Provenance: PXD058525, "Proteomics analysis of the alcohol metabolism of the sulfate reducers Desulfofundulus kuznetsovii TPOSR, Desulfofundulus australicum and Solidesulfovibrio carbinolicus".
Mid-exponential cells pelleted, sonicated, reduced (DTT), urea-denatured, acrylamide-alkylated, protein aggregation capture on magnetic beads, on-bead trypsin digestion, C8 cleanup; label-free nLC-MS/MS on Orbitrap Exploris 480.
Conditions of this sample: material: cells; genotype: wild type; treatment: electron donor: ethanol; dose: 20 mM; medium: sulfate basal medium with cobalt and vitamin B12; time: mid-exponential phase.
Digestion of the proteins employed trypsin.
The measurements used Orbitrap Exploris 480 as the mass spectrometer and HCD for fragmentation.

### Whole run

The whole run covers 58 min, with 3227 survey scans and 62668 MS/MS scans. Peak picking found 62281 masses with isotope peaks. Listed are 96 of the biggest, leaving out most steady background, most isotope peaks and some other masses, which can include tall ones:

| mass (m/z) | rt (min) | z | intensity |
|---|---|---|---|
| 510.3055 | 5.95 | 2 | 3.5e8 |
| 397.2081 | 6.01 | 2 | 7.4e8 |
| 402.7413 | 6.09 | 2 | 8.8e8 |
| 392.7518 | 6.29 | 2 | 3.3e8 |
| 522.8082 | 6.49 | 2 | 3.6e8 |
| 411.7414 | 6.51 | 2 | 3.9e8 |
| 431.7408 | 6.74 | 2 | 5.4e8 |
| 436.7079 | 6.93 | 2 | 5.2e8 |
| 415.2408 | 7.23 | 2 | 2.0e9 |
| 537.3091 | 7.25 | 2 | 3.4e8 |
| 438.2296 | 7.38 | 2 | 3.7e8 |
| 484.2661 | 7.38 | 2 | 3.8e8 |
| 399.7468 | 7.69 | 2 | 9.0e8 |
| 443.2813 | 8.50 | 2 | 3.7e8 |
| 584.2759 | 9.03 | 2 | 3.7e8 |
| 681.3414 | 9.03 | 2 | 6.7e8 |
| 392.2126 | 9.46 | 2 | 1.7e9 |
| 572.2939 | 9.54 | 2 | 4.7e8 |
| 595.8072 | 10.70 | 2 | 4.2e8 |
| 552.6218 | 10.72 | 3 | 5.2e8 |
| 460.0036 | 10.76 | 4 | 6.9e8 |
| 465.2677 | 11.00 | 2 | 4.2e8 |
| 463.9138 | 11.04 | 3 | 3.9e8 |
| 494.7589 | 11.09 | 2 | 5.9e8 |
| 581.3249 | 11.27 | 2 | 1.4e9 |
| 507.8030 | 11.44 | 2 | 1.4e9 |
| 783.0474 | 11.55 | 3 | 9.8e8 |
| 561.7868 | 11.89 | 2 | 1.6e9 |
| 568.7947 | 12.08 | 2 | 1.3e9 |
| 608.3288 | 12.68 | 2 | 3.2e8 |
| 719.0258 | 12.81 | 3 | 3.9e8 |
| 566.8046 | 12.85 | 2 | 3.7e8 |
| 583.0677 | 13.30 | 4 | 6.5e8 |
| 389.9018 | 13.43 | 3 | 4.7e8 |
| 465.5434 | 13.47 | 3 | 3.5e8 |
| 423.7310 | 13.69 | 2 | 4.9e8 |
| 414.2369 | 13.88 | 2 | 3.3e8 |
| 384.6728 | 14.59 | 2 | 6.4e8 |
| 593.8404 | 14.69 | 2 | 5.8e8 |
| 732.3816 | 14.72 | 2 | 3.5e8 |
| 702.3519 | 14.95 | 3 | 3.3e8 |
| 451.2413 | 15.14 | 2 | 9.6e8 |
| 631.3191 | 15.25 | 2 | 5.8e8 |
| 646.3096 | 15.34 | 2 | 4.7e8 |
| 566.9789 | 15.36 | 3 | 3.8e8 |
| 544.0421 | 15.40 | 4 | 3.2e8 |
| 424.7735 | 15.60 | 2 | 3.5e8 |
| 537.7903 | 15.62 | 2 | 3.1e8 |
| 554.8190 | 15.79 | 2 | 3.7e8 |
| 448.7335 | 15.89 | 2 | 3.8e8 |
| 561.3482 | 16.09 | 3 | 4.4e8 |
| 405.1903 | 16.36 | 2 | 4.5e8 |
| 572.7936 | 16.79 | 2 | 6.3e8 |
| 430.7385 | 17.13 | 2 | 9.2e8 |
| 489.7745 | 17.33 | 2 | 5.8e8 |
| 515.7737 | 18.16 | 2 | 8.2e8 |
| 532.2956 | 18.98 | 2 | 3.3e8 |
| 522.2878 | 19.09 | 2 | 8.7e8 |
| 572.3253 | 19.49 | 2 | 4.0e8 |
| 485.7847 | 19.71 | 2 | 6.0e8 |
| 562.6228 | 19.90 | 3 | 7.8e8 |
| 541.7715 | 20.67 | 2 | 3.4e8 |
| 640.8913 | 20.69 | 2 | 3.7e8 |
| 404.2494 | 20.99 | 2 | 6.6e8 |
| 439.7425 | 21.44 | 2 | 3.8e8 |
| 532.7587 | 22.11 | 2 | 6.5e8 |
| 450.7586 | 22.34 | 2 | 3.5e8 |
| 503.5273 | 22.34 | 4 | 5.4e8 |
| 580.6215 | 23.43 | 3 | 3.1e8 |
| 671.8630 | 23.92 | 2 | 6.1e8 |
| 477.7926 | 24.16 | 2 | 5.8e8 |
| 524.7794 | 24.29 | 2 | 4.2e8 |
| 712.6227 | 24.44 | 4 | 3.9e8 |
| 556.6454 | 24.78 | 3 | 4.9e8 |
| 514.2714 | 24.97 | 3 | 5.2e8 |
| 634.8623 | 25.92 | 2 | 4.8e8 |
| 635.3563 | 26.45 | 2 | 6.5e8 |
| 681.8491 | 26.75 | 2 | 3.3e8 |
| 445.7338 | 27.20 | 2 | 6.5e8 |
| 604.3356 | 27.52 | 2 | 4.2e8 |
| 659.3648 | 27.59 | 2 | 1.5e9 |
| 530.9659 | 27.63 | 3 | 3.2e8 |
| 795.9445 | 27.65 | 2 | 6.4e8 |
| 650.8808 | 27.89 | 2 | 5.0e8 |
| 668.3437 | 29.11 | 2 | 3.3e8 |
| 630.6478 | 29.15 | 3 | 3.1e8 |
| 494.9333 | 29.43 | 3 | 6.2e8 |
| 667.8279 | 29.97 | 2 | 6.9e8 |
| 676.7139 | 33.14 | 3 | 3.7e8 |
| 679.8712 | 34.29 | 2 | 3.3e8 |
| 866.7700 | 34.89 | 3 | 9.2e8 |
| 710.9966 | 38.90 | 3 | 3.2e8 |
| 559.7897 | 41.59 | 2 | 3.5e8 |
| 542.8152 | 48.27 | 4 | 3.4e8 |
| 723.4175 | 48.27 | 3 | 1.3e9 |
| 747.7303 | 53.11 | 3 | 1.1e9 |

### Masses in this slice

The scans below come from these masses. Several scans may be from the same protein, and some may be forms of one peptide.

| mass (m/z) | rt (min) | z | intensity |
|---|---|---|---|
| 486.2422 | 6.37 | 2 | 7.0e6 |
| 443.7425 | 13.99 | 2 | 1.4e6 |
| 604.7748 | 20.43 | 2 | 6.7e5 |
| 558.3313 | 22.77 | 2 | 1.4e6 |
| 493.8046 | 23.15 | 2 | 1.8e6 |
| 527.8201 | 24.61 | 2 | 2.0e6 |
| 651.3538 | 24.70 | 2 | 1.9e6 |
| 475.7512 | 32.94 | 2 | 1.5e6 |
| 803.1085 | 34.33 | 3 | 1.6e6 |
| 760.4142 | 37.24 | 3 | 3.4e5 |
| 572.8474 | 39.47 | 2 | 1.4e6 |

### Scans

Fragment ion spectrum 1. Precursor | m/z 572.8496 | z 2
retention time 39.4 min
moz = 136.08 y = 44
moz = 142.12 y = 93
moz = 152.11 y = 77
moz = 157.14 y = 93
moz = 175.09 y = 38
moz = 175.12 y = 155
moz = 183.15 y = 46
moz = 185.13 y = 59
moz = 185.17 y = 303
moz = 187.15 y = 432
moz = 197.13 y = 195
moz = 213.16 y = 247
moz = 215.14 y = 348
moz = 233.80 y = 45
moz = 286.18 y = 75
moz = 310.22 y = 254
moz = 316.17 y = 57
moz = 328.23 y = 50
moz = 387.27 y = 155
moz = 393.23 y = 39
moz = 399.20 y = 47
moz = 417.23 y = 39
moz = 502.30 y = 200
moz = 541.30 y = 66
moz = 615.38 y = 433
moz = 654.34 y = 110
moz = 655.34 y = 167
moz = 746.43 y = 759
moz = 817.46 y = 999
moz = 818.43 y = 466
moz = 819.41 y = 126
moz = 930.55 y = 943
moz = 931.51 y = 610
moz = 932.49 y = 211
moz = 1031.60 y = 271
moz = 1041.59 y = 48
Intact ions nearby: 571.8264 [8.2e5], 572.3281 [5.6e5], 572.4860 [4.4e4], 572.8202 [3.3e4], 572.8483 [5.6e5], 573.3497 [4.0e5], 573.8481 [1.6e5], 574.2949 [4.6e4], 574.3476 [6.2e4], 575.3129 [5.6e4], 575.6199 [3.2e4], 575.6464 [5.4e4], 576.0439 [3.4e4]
First choice: LTLAMLDLVR (confidence 90%)
From: Glycosyl transferase (C3Y92_12090, A0A4P6HPB0, Solidesulfovibrio carbinolicus)
Peaks accounted for:
157.14  internal LA-CO
175.12  y1
185.13  internal LA
185.17  internal LV-CO
187.15  a2
197.13  b2-H2O
213.16  internal LV
215.14  b2
286.18  internal TLA
310.22  b3-H2O
316.17  internal LAM
328.23  b3
387.27  y3
502.30  y4
615.38  y5
746.43  y6
817.46  y7
930.55  y8
1031.60  y9

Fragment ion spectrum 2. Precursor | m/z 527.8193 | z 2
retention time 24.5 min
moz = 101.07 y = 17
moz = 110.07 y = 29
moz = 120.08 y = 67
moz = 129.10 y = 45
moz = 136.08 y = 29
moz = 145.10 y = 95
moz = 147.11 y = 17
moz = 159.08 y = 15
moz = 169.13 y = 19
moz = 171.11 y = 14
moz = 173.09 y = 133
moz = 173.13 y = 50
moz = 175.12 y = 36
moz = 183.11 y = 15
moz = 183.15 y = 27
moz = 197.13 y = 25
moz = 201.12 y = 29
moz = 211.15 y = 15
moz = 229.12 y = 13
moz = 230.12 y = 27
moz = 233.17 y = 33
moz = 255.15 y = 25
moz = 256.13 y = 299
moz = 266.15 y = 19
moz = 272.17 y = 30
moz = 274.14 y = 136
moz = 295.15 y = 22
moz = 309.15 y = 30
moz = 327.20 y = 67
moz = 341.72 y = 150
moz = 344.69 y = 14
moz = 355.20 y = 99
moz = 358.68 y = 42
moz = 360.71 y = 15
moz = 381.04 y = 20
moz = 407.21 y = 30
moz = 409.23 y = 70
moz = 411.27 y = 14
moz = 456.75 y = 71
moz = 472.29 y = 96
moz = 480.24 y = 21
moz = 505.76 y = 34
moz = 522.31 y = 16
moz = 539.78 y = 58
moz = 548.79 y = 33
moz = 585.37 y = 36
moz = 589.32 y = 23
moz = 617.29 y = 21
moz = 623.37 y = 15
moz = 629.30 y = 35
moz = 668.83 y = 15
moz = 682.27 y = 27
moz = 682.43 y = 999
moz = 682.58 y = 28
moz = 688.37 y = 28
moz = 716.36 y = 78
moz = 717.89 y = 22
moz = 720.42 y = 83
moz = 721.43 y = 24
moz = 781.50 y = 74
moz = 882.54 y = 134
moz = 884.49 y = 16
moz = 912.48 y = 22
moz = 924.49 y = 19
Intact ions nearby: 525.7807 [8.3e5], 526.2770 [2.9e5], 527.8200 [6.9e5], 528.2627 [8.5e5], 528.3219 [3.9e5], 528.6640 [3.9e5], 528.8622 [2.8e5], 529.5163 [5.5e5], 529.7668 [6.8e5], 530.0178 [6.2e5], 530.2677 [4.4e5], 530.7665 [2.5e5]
First choice: TATVPISLPR (confidence 99%)
From: Glycosyl transferase (C3Y92_12090, A0A4P6HPB0, Solidesulfovibrio carbinolicus)
Peaks accounted for:
145.10  a2
169.13  internal VP-CO
173.09  b2
173.13  internal TV-CO
175.12  y1
183.11  internal TV-H2O
183.15  internal PI-CO
197.13  internal VP
201.12  internal TV
211.15  internal PI
255.15  y2-NH3
256.13  b3-H2O
272.17  y2
274.14  b3
341.72  y6++
355.20  b4-H2O
472.29  y4
585.37  y5
682.43  y6
781.50  y7
882.54  y8

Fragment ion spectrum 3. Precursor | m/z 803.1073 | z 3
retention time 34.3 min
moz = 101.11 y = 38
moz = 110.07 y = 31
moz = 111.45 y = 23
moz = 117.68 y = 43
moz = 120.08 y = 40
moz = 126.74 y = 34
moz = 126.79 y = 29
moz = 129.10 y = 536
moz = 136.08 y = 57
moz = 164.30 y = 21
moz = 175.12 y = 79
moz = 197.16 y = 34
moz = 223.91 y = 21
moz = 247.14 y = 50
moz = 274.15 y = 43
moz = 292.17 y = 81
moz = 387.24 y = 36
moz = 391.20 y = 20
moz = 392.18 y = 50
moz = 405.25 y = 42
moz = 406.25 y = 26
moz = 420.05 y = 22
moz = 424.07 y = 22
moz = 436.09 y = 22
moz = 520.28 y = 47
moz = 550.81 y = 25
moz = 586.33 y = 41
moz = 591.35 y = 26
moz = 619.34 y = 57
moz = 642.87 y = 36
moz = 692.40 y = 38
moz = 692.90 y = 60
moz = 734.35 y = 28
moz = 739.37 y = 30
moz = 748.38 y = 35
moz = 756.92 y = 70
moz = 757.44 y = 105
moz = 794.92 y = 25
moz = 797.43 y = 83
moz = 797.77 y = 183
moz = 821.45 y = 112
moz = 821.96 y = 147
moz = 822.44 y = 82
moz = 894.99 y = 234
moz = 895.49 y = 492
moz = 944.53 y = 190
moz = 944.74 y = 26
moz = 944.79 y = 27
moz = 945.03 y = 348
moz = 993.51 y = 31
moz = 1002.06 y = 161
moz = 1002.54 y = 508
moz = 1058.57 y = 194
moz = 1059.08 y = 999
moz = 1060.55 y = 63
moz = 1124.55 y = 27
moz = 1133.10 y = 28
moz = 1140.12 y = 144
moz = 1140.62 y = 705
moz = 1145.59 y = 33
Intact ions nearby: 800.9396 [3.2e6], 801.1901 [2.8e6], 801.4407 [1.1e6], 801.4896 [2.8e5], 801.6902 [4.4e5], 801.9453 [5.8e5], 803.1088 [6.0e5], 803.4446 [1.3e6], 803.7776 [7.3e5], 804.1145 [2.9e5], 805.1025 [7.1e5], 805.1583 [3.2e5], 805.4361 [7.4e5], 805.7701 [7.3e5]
First choice: KYLDVFEEVLARPVSQSTAVR (confidence 99%)
From: Glycosyl transferase (C3Y92_12090, A0A4P6HPB0, Solidesulfovibrio carbinolicus)
Peaks accounted for:
101.11  a1
120.08  imm. F
136.08  imm. Y
175.12  y1
274.15  b2-H2O
292.17  b2
387.24  b3-H2O
392.18  internal YLD
405.25  b3
520.28  b4
550.81  y10++
586.33  y11++
591.35  a5
619.34  b5
642.87  y12++
692.40  y13++
692.90  y13++ isotope
748.38  y7
756.92  y14++
797.43  precursor-NH3+++
821.45  y15++
821.96  b14-NH3++
894.99  y16++
895.49  y16++ isotope
944.53  y9
993.51  y18-NH3++
1058.57  y19++
1140.12  y20++

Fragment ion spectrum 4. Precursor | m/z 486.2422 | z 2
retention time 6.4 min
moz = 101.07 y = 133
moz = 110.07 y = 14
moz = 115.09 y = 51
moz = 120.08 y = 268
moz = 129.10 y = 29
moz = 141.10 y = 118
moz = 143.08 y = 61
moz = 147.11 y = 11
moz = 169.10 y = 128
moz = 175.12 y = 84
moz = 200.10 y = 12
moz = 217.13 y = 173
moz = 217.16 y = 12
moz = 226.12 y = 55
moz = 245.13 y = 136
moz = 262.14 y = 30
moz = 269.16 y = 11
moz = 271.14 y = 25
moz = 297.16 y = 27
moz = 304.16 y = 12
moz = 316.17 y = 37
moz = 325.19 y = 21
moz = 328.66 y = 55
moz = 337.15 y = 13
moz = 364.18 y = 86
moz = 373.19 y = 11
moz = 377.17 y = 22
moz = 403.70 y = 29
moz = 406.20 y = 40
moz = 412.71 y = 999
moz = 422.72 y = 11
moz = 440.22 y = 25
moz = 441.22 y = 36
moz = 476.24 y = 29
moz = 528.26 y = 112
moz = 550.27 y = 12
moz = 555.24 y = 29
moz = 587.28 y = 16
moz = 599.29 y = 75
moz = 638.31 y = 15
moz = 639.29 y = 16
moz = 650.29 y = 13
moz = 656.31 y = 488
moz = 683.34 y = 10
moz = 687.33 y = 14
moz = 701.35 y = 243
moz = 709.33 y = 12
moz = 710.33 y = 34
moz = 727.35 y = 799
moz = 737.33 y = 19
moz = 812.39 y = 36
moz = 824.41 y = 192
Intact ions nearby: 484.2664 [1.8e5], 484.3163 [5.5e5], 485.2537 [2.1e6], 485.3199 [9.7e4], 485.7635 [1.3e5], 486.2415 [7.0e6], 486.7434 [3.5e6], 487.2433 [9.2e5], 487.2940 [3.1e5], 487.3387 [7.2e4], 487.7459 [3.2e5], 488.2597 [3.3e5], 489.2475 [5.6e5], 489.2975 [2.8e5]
First choice: FPAGASHER (confidence 99%)
From: Glycosyl transferase (C3Y92_12090, A0A4P6HPB0, Solidesulfovibrio carbinolicus)
Peaks accounted for:
110.07  imm. H
120.08  imm. F
141.10  internal PA-CO
169.10  internal PA
175.12  y1
200.10  internal AGA
217.13  a2
226.12  internal PAG
245.13  b2
297.16  internal PAGA
304.16  y2
316.17  b3
328.66  y6++
364.18  y7++
373.19  b4
403.70  y8-H2O++
412.71  y8++
441.22  y3
528.26  y4
599.29  y5
638.31  y6-H2O
639.29  y6-NH3
656.31  y6
710.33  y7-NH3
727.35  y7
824.41  y8

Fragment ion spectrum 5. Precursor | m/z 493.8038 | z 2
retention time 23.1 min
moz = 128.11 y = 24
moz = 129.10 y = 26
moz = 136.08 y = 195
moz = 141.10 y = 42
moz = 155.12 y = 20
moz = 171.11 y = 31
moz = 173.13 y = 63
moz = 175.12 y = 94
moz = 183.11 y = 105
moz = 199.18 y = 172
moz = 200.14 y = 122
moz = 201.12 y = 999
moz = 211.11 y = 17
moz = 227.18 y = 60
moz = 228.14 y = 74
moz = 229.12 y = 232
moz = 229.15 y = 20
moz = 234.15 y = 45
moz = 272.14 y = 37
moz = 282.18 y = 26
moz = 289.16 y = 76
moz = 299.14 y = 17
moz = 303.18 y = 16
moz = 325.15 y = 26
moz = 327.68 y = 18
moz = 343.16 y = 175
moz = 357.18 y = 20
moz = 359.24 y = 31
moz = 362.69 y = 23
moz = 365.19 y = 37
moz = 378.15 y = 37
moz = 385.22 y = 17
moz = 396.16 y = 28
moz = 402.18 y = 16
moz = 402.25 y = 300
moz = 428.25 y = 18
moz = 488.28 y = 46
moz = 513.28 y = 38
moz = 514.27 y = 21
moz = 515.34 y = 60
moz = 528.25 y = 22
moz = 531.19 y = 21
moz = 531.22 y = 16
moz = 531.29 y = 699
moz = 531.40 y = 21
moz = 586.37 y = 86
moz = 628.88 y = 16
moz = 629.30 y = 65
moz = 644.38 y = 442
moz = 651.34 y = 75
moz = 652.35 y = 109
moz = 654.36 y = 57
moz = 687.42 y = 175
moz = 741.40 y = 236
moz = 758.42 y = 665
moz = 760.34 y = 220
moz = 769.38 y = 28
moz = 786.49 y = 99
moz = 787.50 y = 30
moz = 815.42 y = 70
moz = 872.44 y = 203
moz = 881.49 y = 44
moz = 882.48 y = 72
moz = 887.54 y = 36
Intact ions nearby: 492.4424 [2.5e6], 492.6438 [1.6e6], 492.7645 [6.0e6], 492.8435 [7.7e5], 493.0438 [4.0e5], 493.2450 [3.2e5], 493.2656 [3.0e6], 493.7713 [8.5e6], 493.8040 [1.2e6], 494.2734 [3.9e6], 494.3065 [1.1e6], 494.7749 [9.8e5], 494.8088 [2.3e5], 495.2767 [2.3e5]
First choice: VTVTALVAGR (confidence 90%)
From: Glycosyl transferase (C3Y92_12090, A0A4P6HPB0, Solidesulfovibrio carbinolicus)
Peaks accounted for:
173.13  a2
175.12  y1
183.11  b2-H2O
201.12  b2
228.14  internal VAG
282.18  b3-H2O
303.18  y3
385.22  y4-NH3
402.25  y4
515.34  y5
586.37  y6
687.42  y7
786.49  y8
887.54  y9

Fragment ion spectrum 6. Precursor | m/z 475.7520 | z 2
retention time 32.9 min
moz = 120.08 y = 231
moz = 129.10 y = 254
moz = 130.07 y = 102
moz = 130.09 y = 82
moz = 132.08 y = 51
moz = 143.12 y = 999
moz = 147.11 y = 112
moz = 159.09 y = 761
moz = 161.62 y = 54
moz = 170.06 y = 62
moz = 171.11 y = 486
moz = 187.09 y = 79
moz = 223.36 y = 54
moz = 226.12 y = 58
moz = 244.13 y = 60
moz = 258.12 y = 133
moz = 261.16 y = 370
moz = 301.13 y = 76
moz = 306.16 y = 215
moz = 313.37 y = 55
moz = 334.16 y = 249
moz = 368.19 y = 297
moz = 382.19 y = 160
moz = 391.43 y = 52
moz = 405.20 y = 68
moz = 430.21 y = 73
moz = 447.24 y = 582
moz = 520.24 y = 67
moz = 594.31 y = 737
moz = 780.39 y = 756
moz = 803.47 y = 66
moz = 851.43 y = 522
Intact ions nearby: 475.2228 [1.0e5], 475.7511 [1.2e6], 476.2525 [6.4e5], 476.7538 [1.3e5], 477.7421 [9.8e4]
First choice: VAWFWNK (confidence 99%)
From: Glycosyl transferase (C3Y92_12090, A0A4P6HPB0, Solidesulfovibrio carbinolicus)
Peaks accounted for:
120.08  imm. F
129.10  y1-H2O
130.09  y1-NH3
143.12  a2
147.11  y1
159.09  imm. W
171.11  b2
244.13  y2-NH3
258.12  internal AW
261.16  y2
301.13  internal WN
306.16  internal WF-CO
334.16  internal WF
382.19  y5-NH3++
405.20  internal AWF
430.21  y3-NH3
447.24  y3
520.24  internal WFW
594.31  y4
780.39  y5
851.43  y6

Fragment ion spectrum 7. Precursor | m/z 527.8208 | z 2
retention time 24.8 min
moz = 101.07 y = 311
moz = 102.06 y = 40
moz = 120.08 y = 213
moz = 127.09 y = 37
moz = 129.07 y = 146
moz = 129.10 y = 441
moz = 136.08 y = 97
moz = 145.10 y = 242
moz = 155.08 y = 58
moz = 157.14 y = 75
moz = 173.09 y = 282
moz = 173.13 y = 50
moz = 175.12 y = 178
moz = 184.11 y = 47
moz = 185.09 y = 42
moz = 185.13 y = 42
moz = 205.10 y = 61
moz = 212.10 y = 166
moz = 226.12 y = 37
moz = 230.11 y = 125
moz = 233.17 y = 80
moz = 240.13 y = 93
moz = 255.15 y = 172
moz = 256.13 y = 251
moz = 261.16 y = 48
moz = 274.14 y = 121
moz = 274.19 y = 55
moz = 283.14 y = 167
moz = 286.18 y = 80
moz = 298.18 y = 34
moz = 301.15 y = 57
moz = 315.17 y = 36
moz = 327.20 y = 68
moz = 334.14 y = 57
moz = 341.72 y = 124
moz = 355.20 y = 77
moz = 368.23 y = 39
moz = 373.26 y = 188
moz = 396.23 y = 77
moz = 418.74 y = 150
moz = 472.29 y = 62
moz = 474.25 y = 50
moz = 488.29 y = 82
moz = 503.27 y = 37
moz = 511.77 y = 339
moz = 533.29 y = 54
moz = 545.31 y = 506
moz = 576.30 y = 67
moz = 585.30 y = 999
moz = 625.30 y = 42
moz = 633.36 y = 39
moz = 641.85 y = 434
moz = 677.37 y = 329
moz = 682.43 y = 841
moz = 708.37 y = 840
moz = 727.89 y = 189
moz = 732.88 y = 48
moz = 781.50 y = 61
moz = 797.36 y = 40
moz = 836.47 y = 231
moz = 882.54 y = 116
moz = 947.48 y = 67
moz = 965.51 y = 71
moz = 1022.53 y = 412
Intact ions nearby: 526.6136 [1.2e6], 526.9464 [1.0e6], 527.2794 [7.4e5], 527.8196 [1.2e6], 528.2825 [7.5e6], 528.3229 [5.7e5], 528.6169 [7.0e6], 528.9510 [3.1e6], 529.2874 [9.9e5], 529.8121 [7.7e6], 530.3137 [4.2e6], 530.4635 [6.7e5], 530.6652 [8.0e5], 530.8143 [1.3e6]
The same precursor as scan 2 and at about the same time. Recurring here: scan 2's b2, b3, y1, y4, y6, y6++, y7 and y8.
First choice: TATVPISLPR (confidence 99%)
From: Glycosyl transferase (C3Y92_12090, A0A4P6HPB0, Solidesulfovibrio carbinolicus)
Peaks accounted for:
145.10  a2
155.08  b2-H2O
173.09  b2
175.12  y1
255.15  y2-NH3
256.13  b3-H2O
274.14  b3
298.18  internal TVP
341.72  y6++
355.20  b4-H2O
368.23  y3-NH3
472.29  y4
682.43  y6
781.50  y7
882.54  y8
Likely co-fragmented peptide: GATALFGEKYGDVVR/3 at m/z 528.28, with b2 129.07, b3 230.11, y2 274.19, b4 301.15, y3 373.26, y4 488.29, y5 545.31, y6 708.37, y7 836.47, y8 965.51, y9 1022.53

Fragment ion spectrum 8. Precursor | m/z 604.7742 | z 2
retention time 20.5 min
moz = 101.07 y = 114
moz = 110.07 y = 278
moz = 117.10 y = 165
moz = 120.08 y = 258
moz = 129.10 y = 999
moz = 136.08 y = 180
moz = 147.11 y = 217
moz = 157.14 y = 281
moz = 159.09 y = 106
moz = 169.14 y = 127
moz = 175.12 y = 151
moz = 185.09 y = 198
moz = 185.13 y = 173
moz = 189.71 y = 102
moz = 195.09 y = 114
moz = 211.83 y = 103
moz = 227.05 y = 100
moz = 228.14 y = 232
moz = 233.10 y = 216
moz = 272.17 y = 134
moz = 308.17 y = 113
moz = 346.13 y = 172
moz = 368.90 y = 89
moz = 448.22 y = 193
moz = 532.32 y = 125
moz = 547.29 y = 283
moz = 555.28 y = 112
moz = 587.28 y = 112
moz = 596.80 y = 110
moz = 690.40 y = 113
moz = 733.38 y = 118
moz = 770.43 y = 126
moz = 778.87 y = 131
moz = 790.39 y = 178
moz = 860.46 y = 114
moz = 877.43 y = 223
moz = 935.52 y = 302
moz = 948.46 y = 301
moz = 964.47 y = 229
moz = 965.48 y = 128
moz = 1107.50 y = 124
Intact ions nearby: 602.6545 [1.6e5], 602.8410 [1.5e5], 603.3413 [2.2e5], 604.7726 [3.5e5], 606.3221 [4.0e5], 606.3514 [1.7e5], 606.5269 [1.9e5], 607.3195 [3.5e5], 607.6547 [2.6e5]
First choice: EMASGWVSEGR (confidence 99%)
From: Glycosyl transferase (C3Y92_12090, A0A4P6HPB0, Solidesulfovibrio carbinolicus)
Peaks accounted for:
159.09  imm. W
175.12  y1
233.10  a2
448.22  y4
547.29  y5
733.38  y6
790.39  y7
877.43  y8
948.46  y9

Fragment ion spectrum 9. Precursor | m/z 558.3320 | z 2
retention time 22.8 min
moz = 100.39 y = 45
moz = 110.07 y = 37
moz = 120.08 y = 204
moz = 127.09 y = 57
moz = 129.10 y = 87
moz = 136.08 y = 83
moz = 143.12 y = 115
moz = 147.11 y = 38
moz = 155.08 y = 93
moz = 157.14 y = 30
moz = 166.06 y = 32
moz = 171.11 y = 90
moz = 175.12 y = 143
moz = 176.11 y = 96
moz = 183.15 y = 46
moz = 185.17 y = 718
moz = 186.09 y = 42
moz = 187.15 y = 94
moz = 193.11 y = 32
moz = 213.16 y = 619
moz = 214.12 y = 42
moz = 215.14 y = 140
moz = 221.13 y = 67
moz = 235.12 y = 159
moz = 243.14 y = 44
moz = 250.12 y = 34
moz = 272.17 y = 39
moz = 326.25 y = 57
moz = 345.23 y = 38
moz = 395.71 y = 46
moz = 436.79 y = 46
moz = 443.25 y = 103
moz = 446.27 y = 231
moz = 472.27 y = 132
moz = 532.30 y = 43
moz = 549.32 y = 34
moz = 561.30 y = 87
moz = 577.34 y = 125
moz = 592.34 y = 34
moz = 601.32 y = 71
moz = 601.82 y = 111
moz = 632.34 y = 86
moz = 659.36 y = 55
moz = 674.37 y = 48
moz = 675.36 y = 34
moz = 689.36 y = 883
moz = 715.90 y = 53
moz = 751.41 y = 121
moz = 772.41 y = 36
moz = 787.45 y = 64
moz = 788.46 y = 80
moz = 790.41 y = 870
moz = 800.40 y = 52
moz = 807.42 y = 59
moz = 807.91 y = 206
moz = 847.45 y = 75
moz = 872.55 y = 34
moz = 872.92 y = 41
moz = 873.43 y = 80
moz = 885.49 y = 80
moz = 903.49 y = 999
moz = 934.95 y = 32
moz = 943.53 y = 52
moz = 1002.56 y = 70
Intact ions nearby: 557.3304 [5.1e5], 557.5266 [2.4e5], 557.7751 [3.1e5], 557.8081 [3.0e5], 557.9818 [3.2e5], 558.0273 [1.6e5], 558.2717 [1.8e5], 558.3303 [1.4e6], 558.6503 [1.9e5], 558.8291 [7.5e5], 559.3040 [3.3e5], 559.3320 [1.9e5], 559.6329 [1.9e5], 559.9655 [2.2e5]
First choice: LVLTGADTGLR (confidence 90%)
From: Glycosyl transferase (C3Y92_12090, A0A4P6HPB0, Solidesulfovibrio carbinolicus)
Peaks accounted for:
143.12  internal GL-CO
171.11  internal GL
175.12  y1
185.17  a2
187.15  internal LT-CO
213.16  b2
215.14  internal LT
326.25  b3
345.23  y3
395.71  y8++
443.25  y9-H2O++
446.27  y4
549.32  precursor-H2O++
561.30  y5
632.34  y6
689.36  y7
772.41  y8-H2O
790.41  y8
885.49  y9-H2O
903.49  y9
1002.56  y10

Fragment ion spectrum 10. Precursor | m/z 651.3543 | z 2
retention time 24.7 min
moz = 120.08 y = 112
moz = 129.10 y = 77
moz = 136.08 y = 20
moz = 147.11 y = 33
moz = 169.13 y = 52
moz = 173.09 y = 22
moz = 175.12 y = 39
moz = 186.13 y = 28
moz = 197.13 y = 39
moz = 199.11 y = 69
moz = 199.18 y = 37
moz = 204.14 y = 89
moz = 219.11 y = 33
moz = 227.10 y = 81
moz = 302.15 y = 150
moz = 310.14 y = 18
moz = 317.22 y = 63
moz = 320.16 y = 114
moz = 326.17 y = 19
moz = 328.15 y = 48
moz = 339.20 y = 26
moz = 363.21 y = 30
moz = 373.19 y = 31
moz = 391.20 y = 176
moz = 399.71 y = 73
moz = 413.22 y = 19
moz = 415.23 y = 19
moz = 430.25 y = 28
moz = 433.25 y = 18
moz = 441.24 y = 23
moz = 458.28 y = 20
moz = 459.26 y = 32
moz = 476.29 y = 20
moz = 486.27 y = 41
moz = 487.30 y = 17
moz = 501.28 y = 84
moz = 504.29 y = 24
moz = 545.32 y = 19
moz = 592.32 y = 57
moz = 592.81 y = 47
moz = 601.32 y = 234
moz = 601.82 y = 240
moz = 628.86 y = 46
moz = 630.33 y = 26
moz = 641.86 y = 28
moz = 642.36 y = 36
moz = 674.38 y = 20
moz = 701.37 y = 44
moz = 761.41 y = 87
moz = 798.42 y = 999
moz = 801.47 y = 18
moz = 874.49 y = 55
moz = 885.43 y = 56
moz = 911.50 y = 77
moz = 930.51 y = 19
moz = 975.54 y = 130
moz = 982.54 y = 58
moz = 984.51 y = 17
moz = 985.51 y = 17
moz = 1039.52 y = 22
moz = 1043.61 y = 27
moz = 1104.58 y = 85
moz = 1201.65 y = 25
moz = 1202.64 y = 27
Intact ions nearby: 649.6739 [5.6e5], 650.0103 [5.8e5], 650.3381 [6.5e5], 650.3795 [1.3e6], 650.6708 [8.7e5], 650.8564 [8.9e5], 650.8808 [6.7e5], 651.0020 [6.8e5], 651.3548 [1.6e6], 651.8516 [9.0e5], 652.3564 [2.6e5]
First choice: ATFALPAEAPSAR (confidence 90%)
From: Glycosyl transferase (C3Y92_12090, A0A4P6HPB0, Solidesulfovibrio carbinolicus)
Peaks accounted for:
120.08  imm. F
173.09  b2
175.12  y1
219.11  internal FA
302.15  b3-H2O
320.16  b3
363.21  a4
373.19  b4-H2O
391.20  b4
399.71  y8++
413.22  y4-NH3
430.25  y4
433.25  internal TFAL
476.29  a5
486.27  b5-H2O
501.28  y5
504.29  b5
630.33  y6
642.36  precursor-H2O++
701.37  y7
798.42  y8
911.50  y9
982.54  y10

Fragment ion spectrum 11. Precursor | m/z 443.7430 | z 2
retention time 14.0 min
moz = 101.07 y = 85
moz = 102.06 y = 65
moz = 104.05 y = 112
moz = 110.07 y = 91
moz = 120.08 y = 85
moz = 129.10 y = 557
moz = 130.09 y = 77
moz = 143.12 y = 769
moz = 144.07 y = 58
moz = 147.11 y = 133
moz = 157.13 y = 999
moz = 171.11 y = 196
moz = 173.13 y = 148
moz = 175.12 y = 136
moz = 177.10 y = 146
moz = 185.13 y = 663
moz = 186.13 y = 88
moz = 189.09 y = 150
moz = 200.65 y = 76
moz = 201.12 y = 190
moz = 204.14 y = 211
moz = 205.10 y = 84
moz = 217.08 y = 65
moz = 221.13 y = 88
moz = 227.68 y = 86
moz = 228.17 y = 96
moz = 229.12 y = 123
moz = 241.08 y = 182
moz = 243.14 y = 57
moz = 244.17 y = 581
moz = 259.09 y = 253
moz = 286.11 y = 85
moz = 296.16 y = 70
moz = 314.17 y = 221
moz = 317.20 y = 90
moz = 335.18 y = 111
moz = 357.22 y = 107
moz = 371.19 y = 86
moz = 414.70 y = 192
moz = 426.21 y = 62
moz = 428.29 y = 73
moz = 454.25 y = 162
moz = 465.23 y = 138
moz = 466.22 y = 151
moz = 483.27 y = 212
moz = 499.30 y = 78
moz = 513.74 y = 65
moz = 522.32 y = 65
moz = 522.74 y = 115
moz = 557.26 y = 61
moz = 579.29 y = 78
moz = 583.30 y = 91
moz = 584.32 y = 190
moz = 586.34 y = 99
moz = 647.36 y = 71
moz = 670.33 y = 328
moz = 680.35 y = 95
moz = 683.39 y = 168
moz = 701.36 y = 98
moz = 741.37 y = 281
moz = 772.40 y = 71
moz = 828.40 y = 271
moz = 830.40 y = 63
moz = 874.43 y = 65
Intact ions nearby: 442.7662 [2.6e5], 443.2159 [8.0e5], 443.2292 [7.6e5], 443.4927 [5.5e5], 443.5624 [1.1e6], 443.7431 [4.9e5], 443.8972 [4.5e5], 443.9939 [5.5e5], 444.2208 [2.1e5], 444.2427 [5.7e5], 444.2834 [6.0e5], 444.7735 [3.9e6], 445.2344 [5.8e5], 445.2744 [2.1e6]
First choice: no confident match

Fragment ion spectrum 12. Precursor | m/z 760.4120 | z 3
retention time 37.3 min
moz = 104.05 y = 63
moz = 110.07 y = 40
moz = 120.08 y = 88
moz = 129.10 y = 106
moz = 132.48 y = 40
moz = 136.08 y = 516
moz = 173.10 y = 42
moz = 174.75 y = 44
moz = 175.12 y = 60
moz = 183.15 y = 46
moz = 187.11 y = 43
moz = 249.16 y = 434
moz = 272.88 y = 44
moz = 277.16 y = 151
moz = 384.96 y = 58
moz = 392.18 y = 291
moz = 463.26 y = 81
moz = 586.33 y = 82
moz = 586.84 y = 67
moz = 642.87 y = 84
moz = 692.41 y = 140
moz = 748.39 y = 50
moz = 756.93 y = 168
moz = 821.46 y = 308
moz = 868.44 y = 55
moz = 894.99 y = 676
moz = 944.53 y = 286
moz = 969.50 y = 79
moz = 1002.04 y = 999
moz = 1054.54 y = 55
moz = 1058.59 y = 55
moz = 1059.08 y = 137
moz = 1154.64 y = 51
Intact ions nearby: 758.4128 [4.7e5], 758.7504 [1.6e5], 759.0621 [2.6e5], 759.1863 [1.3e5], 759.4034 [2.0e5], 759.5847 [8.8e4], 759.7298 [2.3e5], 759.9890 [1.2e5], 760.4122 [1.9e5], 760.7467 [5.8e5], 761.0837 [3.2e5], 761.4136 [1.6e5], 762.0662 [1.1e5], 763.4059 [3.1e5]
Compared with scan 3, the neutral mass is about 128.09 Da lighter. Shared peaks include that scan's y7, y9, y11++, y12++, y13++, y14++, y15++ and y16++. Shifted by that mass: that scan's b3 to 277.16 (b2 here).
First choice: YLDVFEEVLARPVSQSTAVR (confidence 99%)
From: Glycosyl transferase (C3Y92_12090, A0A4P6HPB0, Solidesulfovibrio carbinolicus)
Peaks accounted for:
120.08  imm. F
136.08  imm. Y
175.12  y1
187.11  internal VS
249.16  a2
277.16  b2
392.18  b3
586.33  y11++
642.87  y12++
692.41  y13++
748.39  y7
756.93  y14++
821.46  y15++
894.99  y16++
944.53  y9
1002.04  y18++
1058.59  y19++
1154.64  y11-NH3

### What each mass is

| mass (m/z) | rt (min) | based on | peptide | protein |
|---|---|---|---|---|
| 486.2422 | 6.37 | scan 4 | FPAGASHER | Glycosyl transferase (A0A4P6HPB0) |
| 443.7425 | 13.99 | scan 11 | unassigned | - |
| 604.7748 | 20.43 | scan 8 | EMASGWVSEGR | Glycosyl transferase (A0A4P6HPB0) |
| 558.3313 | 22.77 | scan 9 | LVLTGADTGLR | Glycosyl transferase (A0A4P6HPB0) |
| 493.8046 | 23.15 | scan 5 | VTVTALVAGR | Glycosyl transferase (A0A4P6HPB0) |
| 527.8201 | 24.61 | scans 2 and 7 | TATVPISLPR | Glycosyl transferase (A0A4P6HPB0) |
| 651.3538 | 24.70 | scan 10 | ATFALPAEAPSAR | Glycosyl transferase (A0A4P6HPB0) |
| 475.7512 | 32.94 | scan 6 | VAWFWNK | Glycosyl transferase (A0A4P6HPB0) |
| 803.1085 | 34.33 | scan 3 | KYLDVFEEVLARPVSQSTAVR | Glycosyl transferase (A0A4P6HPB0) |
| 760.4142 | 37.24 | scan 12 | YLDVFEEVLARPVSQSTAVR | Glycosyl transferase (A0A4P6HPB0) |
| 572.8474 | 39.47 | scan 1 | LTLAMLDLVR | Glycosyl transferase (A0A4P6HPB0) |

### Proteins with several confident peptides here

- Scans 1, 2, 3, 4, 5, 6, 7, 8, 9, 10 and 12: 10 peptides of Glycosyl transferase (C3Y92_12090, A0A4P6HPB0, Solidesulfovibrio carbinolicus). These scans cover residues 180-188, 266-275, 304-314, 329-335, 517-526, 583-593, 717-737 and 764-786 of its 863 residues.